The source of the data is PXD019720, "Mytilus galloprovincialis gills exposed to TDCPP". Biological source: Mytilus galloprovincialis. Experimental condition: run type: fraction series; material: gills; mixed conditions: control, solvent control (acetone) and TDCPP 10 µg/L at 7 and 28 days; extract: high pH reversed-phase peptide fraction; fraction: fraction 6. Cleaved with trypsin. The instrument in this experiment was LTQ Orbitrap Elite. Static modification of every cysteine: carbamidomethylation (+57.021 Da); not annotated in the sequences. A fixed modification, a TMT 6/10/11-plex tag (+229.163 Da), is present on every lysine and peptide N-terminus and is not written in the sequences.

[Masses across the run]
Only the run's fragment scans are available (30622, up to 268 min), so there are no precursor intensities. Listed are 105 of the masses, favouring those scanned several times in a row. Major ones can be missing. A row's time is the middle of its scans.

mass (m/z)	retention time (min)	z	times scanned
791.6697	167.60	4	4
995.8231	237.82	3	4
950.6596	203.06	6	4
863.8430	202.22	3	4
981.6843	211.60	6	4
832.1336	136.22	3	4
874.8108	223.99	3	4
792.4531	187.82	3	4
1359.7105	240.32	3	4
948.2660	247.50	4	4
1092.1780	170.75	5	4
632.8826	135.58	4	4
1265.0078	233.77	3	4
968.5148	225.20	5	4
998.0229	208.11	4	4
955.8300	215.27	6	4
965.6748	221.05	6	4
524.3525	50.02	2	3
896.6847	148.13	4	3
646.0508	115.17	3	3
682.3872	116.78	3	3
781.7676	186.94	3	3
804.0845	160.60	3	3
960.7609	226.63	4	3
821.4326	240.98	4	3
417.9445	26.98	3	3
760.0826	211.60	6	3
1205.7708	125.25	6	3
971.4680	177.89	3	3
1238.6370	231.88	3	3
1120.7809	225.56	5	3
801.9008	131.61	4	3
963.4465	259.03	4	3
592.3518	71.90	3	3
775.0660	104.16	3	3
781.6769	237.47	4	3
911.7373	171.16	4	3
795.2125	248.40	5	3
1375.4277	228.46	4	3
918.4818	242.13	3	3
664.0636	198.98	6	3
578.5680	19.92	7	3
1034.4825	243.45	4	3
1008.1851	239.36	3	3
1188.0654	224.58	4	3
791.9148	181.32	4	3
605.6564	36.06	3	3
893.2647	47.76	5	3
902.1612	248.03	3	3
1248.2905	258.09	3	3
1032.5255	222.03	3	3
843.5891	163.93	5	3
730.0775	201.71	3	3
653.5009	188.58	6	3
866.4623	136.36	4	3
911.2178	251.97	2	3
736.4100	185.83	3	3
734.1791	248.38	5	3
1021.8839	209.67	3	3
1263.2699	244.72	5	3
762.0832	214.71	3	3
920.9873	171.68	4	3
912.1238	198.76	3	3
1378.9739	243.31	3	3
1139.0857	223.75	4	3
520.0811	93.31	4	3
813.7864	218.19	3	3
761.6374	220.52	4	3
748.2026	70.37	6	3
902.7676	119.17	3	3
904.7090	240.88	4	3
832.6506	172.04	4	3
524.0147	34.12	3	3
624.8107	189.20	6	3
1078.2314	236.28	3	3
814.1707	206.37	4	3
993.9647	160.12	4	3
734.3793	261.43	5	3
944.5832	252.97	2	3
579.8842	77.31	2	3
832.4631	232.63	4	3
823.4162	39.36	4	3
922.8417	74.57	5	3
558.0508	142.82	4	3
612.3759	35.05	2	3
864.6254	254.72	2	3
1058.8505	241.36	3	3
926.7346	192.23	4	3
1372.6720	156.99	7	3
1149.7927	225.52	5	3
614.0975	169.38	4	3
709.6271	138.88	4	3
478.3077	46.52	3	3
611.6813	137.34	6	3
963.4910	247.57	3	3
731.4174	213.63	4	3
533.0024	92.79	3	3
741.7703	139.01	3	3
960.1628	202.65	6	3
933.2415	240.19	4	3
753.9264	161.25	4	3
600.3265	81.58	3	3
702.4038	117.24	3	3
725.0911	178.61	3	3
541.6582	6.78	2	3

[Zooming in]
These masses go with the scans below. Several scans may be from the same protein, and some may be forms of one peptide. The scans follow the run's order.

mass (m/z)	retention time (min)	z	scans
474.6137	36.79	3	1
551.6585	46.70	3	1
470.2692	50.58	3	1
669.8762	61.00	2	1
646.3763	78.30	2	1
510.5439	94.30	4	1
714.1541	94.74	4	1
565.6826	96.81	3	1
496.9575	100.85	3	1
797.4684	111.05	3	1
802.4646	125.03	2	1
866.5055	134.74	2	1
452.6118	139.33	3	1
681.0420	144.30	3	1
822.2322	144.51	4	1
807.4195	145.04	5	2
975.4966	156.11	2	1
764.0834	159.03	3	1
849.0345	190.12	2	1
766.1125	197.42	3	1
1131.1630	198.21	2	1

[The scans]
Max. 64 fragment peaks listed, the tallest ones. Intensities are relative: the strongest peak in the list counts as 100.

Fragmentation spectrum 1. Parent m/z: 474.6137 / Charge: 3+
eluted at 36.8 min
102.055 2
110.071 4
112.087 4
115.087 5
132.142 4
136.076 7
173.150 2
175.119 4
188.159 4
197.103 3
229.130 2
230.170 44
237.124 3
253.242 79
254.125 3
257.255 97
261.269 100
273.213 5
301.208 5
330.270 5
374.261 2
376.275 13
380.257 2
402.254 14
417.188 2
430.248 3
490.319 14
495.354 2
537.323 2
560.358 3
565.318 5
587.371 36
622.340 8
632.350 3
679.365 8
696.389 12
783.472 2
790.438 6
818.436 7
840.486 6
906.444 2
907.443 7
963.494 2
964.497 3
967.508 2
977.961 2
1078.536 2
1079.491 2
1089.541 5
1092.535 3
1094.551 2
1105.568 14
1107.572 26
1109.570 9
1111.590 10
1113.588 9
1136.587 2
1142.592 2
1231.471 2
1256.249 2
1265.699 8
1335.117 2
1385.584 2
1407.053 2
Match: ATYGGRPNK
Certainty: near certain
Assignments: 230.17 (cleaved tag) | 587.37 (y3) | 490.32 (y2) | 402.25 (b2) | 376.28 (y1) | 622.34 (b4) | 679.37 (b5) | 818.44 (b6-NH3) | 136.08 (imm Y) | 840.49 (y6-NH3) | 565.32 (b3) | 273.21 (a1) | 301.21 (b1) | 112.09 (imm R-NH3) | 537.32 (a3) | 374.26 (a2) | 783.47 (y5-NH3)

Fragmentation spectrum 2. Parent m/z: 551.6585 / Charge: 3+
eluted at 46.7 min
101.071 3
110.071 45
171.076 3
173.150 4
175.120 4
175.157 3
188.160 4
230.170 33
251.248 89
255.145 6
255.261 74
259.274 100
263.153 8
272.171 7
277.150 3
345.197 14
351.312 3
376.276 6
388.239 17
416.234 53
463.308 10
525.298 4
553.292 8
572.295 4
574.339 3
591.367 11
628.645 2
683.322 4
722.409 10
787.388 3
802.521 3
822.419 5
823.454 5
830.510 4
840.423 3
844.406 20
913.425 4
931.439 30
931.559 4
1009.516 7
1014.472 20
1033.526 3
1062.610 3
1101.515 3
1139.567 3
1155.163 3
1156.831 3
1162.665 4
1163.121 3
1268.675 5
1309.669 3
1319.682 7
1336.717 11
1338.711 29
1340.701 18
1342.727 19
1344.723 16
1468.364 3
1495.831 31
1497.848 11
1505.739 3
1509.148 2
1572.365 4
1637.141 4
Match: GKGETMQSK
Certainty: very likely
Assignments: 230.17 (cleaved tag) | 591.37 (y3) | 722.41 (y4) | 463.31 (y2) | 1009.52 (y7) | 376.28 (y1) | 823.45 (y5) | 830.51 (b4) | 931.56 (b5) | 802.52 (a4) | 1062.61 (b6) | 574.34 (y3-NH3) | 101.07 (imm Q)

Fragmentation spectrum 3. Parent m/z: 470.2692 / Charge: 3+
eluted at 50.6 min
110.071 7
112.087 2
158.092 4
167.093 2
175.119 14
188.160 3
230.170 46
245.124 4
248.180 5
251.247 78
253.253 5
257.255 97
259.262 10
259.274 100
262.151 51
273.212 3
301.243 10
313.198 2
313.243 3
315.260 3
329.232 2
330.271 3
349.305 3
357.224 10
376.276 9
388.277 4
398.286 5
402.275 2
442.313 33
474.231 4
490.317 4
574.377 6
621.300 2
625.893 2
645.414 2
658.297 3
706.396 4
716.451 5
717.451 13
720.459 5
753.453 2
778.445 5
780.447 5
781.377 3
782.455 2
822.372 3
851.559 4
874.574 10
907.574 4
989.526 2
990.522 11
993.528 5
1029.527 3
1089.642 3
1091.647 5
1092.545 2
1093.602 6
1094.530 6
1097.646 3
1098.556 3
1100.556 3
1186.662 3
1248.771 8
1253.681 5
Match: KNSFPDSR
Certainty: very likely
Assignments: 262.15 (y2) | 230.17 (cleaved tag) | 175.12 (y1) | 158.09 (y1-NH3) | 245.12 (y2-NH3) | 474.23 (y4) | 822.37 (y7) | 112.09 (imm R-NH3) | 621.30 (y5)

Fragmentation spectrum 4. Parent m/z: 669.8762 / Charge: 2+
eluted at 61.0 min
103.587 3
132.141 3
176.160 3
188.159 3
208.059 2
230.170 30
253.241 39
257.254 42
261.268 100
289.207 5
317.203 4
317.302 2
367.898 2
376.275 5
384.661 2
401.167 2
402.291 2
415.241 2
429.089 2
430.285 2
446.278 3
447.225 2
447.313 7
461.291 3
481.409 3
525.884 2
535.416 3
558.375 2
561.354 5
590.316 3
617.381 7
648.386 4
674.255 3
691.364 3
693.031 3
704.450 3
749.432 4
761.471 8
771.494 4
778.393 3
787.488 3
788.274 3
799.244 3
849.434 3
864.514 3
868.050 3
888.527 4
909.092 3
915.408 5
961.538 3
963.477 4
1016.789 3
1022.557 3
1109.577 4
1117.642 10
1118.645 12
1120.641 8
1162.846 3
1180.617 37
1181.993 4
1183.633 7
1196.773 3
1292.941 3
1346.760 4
Match: STCISQGK
Certainty: very likely
Assignments: 230.17 (cleaved tag) | 761.47 (y5) | 376.28 (y1) | 561.35 (y3) | 289.21 (a1) | 317.20 (b1) | 963.48 (b7) | 648.39 (y4) | 1022.56 (y7) | 691.36 (b4) | 778.39 (b5)

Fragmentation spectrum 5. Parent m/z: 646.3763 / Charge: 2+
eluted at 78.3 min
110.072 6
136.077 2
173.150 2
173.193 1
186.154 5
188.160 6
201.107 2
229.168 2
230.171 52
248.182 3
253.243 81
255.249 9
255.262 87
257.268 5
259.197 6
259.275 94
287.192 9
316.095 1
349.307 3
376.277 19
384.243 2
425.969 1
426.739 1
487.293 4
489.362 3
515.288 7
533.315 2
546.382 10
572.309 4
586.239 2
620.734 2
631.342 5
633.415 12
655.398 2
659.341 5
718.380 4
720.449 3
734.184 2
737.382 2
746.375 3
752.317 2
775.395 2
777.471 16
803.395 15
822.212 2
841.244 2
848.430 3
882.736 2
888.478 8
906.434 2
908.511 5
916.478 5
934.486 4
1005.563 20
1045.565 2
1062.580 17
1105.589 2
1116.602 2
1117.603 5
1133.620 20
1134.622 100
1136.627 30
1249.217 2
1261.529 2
Match: GPMGSSGIK
Certainty: near certain
Assignments: 230.17 (cleaved tag) | 1005.56 (y8) | 376.28 (y1) | 777.47 (y6) | 803.40 (b7) | 633.42 (y4) | 546.38 (y3) | 287.19 (b1) | 888.48 (a8) | 515.29 (b3) | 259.20 (a1) | 659.34 (b5) | 916.48 (b8) | 631.34 (a5) | 908.51 (y7) | 572.31 (b4) | 487.29 (a3) | 718.38 (a6) | 746.38 (b6) | 720.45 (y5) | 489.36 (y2) | 384.24 (b2) | 775.40 (a7)

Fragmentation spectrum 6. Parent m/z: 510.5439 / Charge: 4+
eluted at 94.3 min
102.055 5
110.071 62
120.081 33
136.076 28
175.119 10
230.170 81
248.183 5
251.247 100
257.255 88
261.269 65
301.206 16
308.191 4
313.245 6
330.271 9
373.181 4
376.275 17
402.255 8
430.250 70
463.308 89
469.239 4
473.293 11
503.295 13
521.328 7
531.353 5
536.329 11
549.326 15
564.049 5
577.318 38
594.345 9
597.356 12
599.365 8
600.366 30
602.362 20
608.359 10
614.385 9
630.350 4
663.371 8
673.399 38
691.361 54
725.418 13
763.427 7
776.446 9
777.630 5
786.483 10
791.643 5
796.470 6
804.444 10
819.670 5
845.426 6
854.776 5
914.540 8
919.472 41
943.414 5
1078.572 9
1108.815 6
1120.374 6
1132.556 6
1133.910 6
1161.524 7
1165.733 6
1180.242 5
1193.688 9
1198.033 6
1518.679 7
Match: AEFNLDKYHSK
Certainty: near certain
Assignments: 463.31 (y2) | 230.17 (cleaved tag) | 430.25 (b2) | 110.07 (imm H) | 691.36 (b4) | 919.47 (b6) | 577.32 (b3) | 120.08 (imm F) | 600.37 (y3) | 136.08 (imm Y) | 376.28 (y1) | 301.21 (b1) | 549.33 (a3) | 473.29 (int DK) | 804.44 (b5) | 776.45 (a5) | 663.37 (a4) | 402.26 (a2) | 763.43 (y4) | 521.33 (int KY) | 102.06 (imm E) | 630.35 (b7-NH3++)
Probably co-isolated: IRDQIAVLNTR (3+), giving 175.12 (y1) | 503.30 (y4) | 602.36 (y5) | 614.39 (b3) | 673.40 (y6) | 786.48 (y7) | 914.54 (y8)

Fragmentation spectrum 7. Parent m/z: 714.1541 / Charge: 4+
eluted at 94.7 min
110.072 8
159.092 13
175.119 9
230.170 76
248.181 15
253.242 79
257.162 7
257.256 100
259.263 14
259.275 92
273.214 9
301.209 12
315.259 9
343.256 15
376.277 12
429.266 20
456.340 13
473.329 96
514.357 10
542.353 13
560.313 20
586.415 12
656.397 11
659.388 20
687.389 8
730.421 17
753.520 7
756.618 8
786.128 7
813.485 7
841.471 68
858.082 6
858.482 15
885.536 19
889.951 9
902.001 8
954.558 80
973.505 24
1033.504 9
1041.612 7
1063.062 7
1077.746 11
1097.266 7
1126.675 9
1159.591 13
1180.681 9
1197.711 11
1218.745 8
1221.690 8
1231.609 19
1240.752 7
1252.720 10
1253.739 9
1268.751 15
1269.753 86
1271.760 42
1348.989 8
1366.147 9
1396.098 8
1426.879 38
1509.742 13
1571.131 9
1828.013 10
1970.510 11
Match: KGKEHIGQEWDQAVNTAVR
Certainty: very likely
Assignments: 230.17 (cleaved tag) | 973.51 (y9) | 659.39 (y6) | 560.31 (y5) | 730.42 (y7) | 858.48 (y8) | 159.09 (imm W) | 1159.59 (y10) | 175.12 (y1) | 110.07 (imm H) | 257.16 (y2-NH3)

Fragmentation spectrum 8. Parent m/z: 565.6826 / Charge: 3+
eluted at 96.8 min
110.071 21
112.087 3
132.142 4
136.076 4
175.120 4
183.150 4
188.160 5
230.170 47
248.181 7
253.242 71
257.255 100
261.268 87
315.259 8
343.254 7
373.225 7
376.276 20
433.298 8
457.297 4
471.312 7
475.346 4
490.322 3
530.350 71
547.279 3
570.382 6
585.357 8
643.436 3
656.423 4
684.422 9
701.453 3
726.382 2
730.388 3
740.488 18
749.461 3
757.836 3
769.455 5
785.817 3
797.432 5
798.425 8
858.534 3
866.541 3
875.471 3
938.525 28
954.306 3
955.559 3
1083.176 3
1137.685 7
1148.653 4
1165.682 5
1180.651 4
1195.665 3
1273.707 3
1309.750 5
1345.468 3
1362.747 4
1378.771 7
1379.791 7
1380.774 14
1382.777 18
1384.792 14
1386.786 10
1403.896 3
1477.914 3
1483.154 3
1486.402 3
Match: IQNVRDPIPGK
Certainty: near certain
Assignments: 530.35 (y3) | 230.17 (cleaved tag) | 938.53 (b6-NH3) | 376.28 (y1) | 740.49 (y5) | 684.42 (b4) | 433.30 (y2) | 585.36 (b3) | 315.26 (a1) | 343.25 (b1) | 471.31 (b2) | 1165.68 (b8) | 1148.65 (b8-NH3) | 955.56 (b6) | 112.09 (imm R-NH3) | 643.44 (y4)

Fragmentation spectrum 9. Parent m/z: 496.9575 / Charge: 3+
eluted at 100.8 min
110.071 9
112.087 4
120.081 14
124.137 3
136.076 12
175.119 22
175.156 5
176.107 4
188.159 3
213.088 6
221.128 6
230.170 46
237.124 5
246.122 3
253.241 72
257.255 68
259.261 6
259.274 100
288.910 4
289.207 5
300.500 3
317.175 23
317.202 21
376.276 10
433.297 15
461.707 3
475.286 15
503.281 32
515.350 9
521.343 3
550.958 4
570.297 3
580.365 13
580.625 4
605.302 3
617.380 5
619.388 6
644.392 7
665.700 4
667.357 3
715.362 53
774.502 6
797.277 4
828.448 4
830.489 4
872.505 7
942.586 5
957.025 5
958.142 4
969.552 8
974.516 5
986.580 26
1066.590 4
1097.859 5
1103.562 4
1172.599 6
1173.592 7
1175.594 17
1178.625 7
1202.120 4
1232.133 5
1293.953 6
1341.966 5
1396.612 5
Match: SWPDLEKR
Certainty: near certain
Assignments: 715.36 (b4) | 230.17 (cleaved tag) | 503.28 (b2) | 986.58 (y6) | 175.12 (y1) | 317.20 (b1) | 475.29 (a2) | 515.35 (y2-NH3) | 969.55 (y6-NH3) | 644.39 (y3-NH3) | 872.51 (y5-NH3) | 774.50 (y4) | 289.21 (a1) | 112.09 (imm R-NH3) | 828.45 (b5)

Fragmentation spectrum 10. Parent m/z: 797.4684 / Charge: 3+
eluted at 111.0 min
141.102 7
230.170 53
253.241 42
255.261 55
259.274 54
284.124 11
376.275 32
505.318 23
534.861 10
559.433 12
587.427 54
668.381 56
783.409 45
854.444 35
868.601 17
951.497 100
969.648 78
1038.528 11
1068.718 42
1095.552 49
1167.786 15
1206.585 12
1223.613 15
Match: KPIATVVQGSPADYEK
Certainty: near certain
Assignments: 951.50 (y6) | 969.65 (b5) | 668.38 (y3) | 587.43 (b1) | 230.17 (cleaved tag) | 1095.55 (y8) | 783.41 (y4) | 1068.72 (b6) | 854.44 (y5) | 376.28 (y1) | 505.32 (y2) | 868.60 (b4) | 1223.61 (y9) | 1167.79 (b7) | 1206.59 (y9-NH3) | 559.43 (a1) | 1038.53 (y7) | 284.12 (int PAD) | 534.86 (b6++)

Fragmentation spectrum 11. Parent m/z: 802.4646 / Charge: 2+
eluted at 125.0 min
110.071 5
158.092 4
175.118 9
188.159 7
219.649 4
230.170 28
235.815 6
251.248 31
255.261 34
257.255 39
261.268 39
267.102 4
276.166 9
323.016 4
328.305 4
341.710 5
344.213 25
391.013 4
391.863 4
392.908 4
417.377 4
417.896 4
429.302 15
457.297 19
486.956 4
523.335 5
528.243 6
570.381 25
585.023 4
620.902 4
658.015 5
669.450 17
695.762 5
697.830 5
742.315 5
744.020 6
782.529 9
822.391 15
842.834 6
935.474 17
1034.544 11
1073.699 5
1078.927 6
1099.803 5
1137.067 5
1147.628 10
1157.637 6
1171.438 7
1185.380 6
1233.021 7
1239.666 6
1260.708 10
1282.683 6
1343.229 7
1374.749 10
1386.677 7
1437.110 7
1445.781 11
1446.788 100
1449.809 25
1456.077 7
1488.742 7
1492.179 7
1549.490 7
Match: NLLVIGTTGTETR
Certainty: near certain
Assignments: 230.17 (cleaved tag) | 344.21 (b1) | 570.38 (b3) | 457.30 (b2) | 935.47 (y9) | 669.45 (b4) | 429.30 (a2) | 822.39 (y8) | 1034.54 (y10) | 1260.71 (y12) | 1147.63 (y11) | 782.53 (b5) | 276.17 (y2) | 175.12 (y1) | 158.09 (y1-NH3)

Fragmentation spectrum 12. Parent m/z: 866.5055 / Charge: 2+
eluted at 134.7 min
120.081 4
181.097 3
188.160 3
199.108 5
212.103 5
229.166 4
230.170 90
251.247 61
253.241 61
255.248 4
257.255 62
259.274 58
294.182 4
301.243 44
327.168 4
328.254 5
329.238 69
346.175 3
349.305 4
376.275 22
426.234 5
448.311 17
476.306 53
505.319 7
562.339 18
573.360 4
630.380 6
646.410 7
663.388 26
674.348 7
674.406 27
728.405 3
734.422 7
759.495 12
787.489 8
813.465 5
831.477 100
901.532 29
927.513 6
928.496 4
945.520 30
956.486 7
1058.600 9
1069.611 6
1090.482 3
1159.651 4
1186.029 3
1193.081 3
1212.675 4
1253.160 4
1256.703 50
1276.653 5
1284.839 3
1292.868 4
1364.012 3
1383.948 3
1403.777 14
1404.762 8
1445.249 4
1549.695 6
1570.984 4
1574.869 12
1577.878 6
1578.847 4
Match: VFPTINPATGEK
Certainty: near certain
Assignments: 831.48 (y6) | 230.17 (cleaved tag) | 329.24 (b1) | 476.31 (b2) | 1256.70 (y10) | 301.24 (a1) | 945.52 (y7) | 901.53 (b6) | 674.41 (b4) | 663.39 (y4) | 376.28 (y1) | 562.34 (y3) | 448.31 (a2) | 1403.78 (y11) | 759.50 (a5) | 1058.60 (y8) | 787.49 (b5) | 505.32 (y2) | 734.42 (y5) | 646.41 (a4) | 927.51 (y7-H2O) | 813.47 (y6-H2O) | 199.11 (int PT) | 426.23 (int PTIN) | 212.10 (int NP) | 1159.65 (y9) | 573.36 (b3) | 928.50 (y7-NH3) | 120.08 (imm F) | 327.17 (int PATG) | 346.18 (int FPT) | 181.10 (int PT-H2O)

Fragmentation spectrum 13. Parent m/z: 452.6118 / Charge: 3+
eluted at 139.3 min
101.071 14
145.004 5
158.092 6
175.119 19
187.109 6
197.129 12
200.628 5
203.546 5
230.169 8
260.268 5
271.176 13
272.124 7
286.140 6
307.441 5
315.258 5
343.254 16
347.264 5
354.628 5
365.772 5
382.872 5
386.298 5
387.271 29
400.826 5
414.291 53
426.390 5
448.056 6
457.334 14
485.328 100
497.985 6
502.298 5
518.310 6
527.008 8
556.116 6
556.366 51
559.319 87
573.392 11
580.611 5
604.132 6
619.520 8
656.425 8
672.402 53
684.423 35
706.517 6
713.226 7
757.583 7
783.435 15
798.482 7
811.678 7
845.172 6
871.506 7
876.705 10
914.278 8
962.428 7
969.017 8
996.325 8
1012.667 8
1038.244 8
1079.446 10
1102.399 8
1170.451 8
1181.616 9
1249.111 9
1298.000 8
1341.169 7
Match: IAAAQLGDVLR
Certainty: near certain
Assignments: 485.33 (b3) | 559.32 (y5) | 414.29 (b2) | 672.40 (y6) | 556.37 (b4) | 684.42 (b5) | 387.27 (y3) | 175.12 (y1) | 343.25 (b1) | 783.44 (y7-NH3) | 457.33 (a3) | 101.07 (imm Q) | 271.18 (y2-NH3) | 230.17 (cleaved tag) | 656.43 (a5) | 272.12 (int GDV) | 871.51 (y8) | 158.09 (y1-NH3) | 286.14 (int LGD) | 502.30 (y4) | 386.30 (a2) | 315.26 (a1)

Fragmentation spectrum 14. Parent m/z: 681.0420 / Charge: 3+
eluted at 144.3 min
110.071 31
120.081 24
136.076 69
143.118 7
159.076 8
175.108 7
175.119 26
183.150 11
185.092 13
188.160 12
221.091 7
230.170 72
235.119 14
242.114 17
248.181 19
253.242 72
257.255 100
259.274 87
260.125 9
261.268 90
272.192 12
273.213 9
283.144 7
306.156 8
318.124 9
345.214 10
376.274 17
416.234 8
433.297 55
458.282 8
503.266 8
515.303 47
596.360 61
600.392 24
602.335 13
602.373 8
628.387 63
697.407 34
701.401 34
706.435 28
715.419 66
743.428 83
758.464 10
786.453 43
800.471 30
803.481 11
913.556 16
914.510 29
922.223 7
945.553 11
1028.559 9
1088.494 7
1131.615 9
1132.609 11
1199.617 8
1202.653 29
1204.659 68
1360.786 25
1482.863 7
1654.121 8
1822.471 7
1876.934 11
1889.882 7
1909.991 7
Match: DLGLSAQNNGVFYGK
Certainty: near certain
Assignments: 743.43 (y4) | 230.17 (cleaved tag) | 136.08 (imm Y) | 715.42 (b5) | 628.39 (b4) | 596.36 (y3) | 433.30 (y2) | 515.30 (b3) | 786.45 (b6) | 697.41 (b5-H2O) | 914.51 (b7) | 120.08 (imm F) | 600.39 (a4) | 376.27 (y1) | 758.46 (a6) | 1028.56 (b8) | 1199.62 (b10) | 458.28 (b2)

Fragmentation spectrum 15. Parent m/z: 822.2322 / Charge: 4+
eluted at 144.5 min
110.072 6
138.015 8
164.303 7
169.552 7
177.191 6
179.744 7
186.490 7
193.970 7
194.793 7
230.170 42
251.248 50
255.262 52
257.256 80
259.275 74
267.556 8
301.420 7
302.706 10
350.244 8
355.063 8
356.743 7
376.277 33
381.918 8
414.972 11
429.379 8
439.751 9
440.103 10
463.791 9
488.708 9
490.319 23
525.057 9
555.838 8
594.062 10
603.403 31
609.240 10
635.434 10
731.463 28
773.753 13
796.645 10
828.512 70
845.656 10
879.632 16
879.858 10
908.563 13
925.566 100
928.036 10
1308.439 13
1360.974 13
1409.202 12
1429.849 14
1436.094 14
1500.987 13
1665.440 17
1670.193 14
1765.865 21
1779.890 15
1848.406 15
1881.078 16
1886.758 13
Match: STDKSDEKDAALTVLVPPQINK
Certainty: very likely
Assignments: 925.57 (y6) | 828.51 (y5) | 230.17 (cleaved tag) | 376.28 (y1) | 603.40 (y3) | 731.46 (y4) | 490.32 (y2)

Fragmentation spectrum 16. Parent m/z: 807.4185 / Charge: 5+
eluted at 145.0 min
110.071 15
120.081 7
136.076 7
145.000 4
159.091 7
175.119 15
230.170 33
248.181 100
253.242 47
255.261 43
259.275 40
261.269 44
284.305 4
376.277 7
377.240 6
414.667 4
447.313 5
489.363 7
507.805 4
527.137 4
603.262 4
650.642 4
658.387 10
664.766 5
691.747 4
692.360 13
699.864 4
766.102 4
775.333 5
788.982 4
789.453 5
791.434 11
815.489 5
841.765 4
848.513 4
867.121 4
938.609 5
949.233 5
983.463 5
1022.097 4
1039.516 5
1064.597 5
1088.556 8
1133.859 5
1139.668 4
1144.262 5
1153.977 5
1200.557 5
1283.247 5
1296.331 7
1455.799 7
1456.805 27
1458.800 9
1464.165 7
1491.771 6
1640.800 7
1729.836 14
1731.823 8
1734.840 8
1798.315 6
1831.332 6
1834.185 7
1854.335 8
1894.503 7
Match: none found

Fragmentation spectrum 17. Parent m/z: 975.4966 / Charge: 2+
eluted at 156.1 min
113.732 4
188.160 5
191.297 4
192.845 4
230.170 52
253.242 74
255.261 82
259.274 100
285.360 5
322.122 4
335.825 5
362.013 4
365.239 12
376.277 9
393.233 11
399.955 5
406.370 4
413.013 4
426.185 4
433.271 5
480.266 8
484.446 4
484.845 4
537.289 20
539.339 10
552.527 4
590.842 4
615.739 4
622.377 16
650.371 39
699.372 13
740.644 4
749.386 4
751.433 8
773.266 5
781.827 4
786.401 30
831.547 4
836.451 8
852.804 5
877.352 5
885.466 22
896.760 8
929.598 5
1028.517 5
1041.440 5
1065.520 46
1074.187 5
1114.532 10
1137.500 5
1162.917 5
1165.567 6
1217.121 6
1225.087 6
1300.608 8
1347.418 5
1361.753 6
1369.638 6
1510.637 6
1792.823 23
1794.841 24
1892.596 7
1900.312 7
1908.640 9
Match: YSGLWNDVSCYK
Certainty: near certain
Assignments: 230.17 (cleaved tag) | 1065.52 (b7) | 650.37 (b4) | 786.40 (y4) | 885.47 (y5) | 537.29 (b3) | 622.38 (a4) | 699.37 (y3) | 365.24 (a1) | 393.23 (b1) | 1114.53 (y7) | 539.34 (y2) | 376.28 (y1) | 836.45 (b5) | 480.27 (b2) | 1300.61 (y8)

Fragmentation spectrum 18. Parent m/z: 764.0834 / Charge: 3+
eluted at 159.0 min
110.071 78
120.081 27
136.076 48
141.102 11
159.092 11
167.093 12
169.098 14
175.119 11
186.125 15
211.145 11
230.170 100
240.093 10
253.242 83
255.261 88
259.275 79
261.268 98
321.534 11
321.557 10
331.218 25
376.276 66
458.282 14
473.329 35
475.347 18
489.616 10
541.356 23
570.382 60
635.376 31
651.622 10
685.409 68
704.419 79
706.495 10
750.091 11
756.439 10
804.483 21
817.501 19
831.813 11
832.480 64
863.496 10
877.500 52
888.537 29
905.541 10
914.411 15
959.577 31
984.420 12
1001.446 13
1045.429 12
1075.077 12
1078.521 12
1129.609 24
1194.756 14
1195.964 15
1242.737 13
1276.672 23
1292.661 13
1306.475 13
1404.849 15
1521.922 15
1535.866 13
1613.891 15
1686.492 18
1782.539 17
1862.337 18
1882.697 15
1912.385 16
Match: TPLYLAAMEGHLECVK
Certainty: near certain
Assignments: 230.17 (cleaved tag) | 704.42 (b4) | 110.07 (imm H) | 376.28 (y1) | 877.50 (y5) | 136.08 (imm Y) | 635.38 (y3) | 959.58 (b7) | 888.54 (b6) | 331.22 (b1) | 541.36 (b3) | 1276.67 (b10) | 817.50 (b5) | 475.35 (y2)

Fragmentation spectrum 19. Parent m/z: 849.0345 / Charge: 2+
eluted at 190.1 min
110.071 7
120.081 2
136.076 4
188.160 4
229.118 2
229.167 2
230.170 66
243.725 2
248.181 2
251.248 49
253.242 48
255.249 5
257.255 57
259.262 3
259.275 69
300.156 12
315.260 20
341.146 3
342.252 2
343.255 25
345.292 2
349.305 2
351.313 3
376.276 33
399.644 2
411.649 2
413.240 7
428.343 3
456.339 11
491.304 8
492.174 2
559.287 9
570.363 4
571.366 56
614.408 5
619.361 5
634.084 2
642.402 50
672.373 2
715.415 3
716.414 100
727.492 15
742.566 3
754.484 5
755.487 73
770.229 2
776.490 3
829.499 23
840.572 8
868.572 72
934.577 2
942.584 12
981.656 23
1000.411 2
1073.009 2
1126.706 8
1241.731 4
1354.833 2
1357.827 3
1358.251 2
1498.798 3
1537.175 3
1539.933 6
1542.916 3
Match: LIDALLLPQDK
Certainty: near certain
Assignments: 716.41 (y4) | 755.49 (b5) | 868.57 (b6) | 230.17 (cleaved tag) | 571.37 (b3) | 642.40 (b4) | 376.28 (y1) | 343.26 (b1) | 981.66 (b7) | 829.50 (y5) | 315.26 (a1) | 727.49 (a5) | 300.16 (int IDA) | 942.58 (y6) | 456.34 (b2) | 1126.71 (y8) | 840.57 (a6) | 491.30 (y2) | 413.24 (int IDAL) | 619.36 (y3) | 614.41 (a4) | 1241.73 (y9) | 428.34 (a2) | 341.15 (int PQD) | 229.12 (int ID)

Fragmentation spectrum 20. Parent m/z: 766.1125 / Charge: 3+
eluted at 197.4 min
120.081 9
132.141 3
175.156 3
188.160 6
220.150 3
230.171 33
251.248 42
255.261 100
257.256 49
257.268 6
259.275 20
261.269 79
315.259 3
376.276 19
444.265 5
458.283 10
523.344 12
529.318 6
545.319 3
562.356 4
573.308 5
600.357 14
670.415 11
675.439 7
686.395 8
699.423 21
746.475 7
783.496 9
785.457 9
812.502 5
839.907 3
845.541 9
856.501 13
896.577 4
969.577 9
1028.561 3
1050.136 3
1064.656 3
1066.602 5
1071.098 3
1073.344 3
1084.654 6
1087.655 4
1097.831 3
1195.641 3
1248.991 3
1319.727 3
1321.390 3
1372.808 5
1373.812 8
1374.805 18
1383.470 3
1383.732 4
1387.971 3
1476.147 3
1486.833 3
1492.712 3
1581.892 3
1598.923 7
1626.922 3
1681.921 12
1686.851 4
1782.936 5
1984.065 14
Match: IDAAVIRDDTTILFFK
Certainty: near certain
Assignments: 230.17 (cleaved tag) | 699.42 (b5) | 376.28 (y1) | 600.36 (b4) | 523.34 (y2) | 670.42 (y3) | 458.28 (b2) | 120.08 (imm F) | 783.50 (y4) | 1598.92 (a13) | 529.32 (b3) | 812.50 (b6) | 1066.60 (b8-NH3) | 1383.73 (b11-NH3) | 896.58 (y5) | 1626.92 (b13) | 315.26 (a1)

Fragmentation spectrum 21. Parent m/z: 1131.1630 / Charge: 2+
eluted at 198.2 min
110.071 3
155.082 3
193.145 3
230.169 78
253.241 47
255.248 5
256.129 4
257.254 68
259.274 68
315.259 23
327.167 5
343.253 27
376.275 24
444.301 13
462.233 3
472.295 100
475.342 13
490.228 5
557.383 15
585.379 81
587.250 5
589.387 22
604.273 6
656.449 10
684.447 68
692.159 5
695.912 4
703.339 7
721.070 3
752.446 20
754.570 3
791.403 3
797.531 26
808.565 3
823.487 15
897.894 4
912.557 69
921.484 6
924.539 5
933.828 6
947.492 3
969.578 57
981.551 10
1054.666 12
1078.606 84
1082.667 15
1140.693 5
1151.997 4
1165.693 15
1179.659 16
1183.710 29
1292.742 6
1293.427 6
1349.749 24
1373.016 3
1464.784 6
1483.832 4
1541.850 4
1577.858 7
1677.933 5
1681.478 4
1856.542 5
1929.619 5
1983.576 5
Match: IEIVLDGLTPGTAYNVK
Certainty: near certain
Assignments: 472.30 (b2) | 1078.61 (y8) | 585.38 (b3) | 230.17 (cleaved tag) | 912.56 (b6) | 684.45 (b4) | 969.58 (b7) | 1183.71 (b9) | 343.25 (b1) | 797.53 (b5) | 376.28 (y1) | 1349.75 (y11) | 315.26 (a1) | 589.39 (y3) | 752.45 (y4) | 1179.66 (y9) | 1082.67 (b8) | 823.49 (y5) | 1165.69 (b9-H2O) | 557.38 (a3) | 475.34 (y2) | 444.30 (a2) | 1054.67 (a8) | 981.55 (y7) | 656.45 (a4) | 1577.86 (y13) | 1464.78 (y12) | 604.27 (int PGTAYN) | 1292.74 (y10) | 924.54 (y6) | 490.23 (int PGTAY) | 327.17 (int PGTA) | 256.13 (int TPG) | 155.08 (int PG)

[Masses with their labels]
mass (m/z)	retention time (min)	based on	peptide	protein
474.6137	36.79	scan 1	ATYGGRPNK	Erythrocyte membrane protein band 4.1 (A0A8B6ENJ2)
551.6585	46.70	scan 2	GKGETMQSK	Eukaryotic translation initiation factor 3 subunit G (A0A8B6FYC3)
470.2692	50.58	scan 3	KNSFPDSR	Uncharacterized protein (A0A8B6GT18)
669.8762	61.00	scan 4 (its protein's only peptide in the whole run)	STCISQGK	Tethering factor for nuclear proteasome sts1 (A0A8B6HQZ5) (rests on one peptide)
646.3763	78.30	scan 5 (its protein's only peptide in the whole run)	GPMGSSGIK	Coiled-coil domain-containing protein 72 homolog (A0A8B6HC17) (rests on one peptide)
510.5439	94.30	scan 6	AEFNLDKYHSK	Uncharacterized protein (A0A8B6GT18)
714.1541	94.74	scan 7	KGKEHIGQEWDQAVNTAVR	Erythrocyte membrane protein band 4.1 (A0A8B6ENJ2)
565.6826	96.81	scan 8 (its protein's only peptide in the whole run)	IQNVRDPIPGK	Hemicentin (A0A8B6H3R2) (rests on one peptide)
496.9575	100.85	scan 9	SWPDLEKR	2-amino-3-carboxymuconate-6-semialdehyde decarboxylase (A0A8B6CKV7)
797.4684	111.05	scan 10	KPIATVVQGSPADYEK	aldehyde dehydrogenase (NAD(+)) (A0A8B6H615)
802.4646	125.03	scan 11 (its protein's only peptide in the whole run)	NLLVIGTTGTETR	DNA damage-inducible protein 1 (A0A8B6DRG1) (rests on one peptide)
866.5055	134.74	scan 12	VFPTINPATGEK	aldehyde dehydrogenase (NAD(+)) (A0A8B6DRQ8)
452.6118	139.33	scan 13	IAAAQLGDVLR	Sulfhydryl light chain (A0A8B6FY03)
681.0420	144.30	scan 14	DLGLSAQNNGVFYGK	aldehyde dehydrogenase (NAD(+)) (A0A8B6H615)
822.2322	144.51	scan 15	STDKSDEKDAALTVLVPPQINK	Neural cell adhesion molecule (A0A8B6EE91)
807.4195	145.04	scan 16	unassigned	-
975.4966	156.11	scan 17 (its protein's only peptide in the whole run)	YSGLWNDVSCYK	C-type lectin superfamily 17 member A (A0A8B6EA68) (rests on one peptide)
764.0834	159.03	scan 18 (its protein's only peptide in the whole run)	TPLYLAAMEGHLECVK	PLAT domain-containing protein (A0A8B6ER29) (rests on one peptide)
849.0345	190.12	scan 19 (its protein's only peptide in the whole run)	LIDALLLPQDK	Transgelin (A0A8B6CXP9) (rests on one peptide)
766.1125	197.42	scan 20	IDAAVIRDDTTILFFK	Matrix metalloproteinase-14 (Membrane-inserted) (A0A8B6GWE8)
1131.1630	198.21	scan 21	IEIVLDGLTPGTAYNVK	Neural cell adhesion molecule (A0A8B6EE91)

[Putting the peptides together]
- Scans 1 and 7: 2 peptides of Erythrocyte membrane protein band 4.1 (MGAL_10B051816, A0A8B6ENJ2). These scans cover residues 355-363 and 555-573 of its 659 residues.
- Scans 3 and 6: 2 peptides of Uncharacterized protein (MGAL_10B066069, A0A8B6GT18). These scans cover residues 317-327 and 543-550 of its 634 residues.
- Scans 10 and 14: 2 peptides of aldehyde dehydrogenase (NAD(+)) (MGAL_10B063889, A0A8B6H615). These scans cover residues 72-86 and 103-118 of its 392 residues.
- Scans 15 and 21: 2 peptides of Neural cell adhesion molecule (MGAL_10B029499, A0A8B6EE91). These scans cover residues 288-309 and 567-583 of its 1140 residues.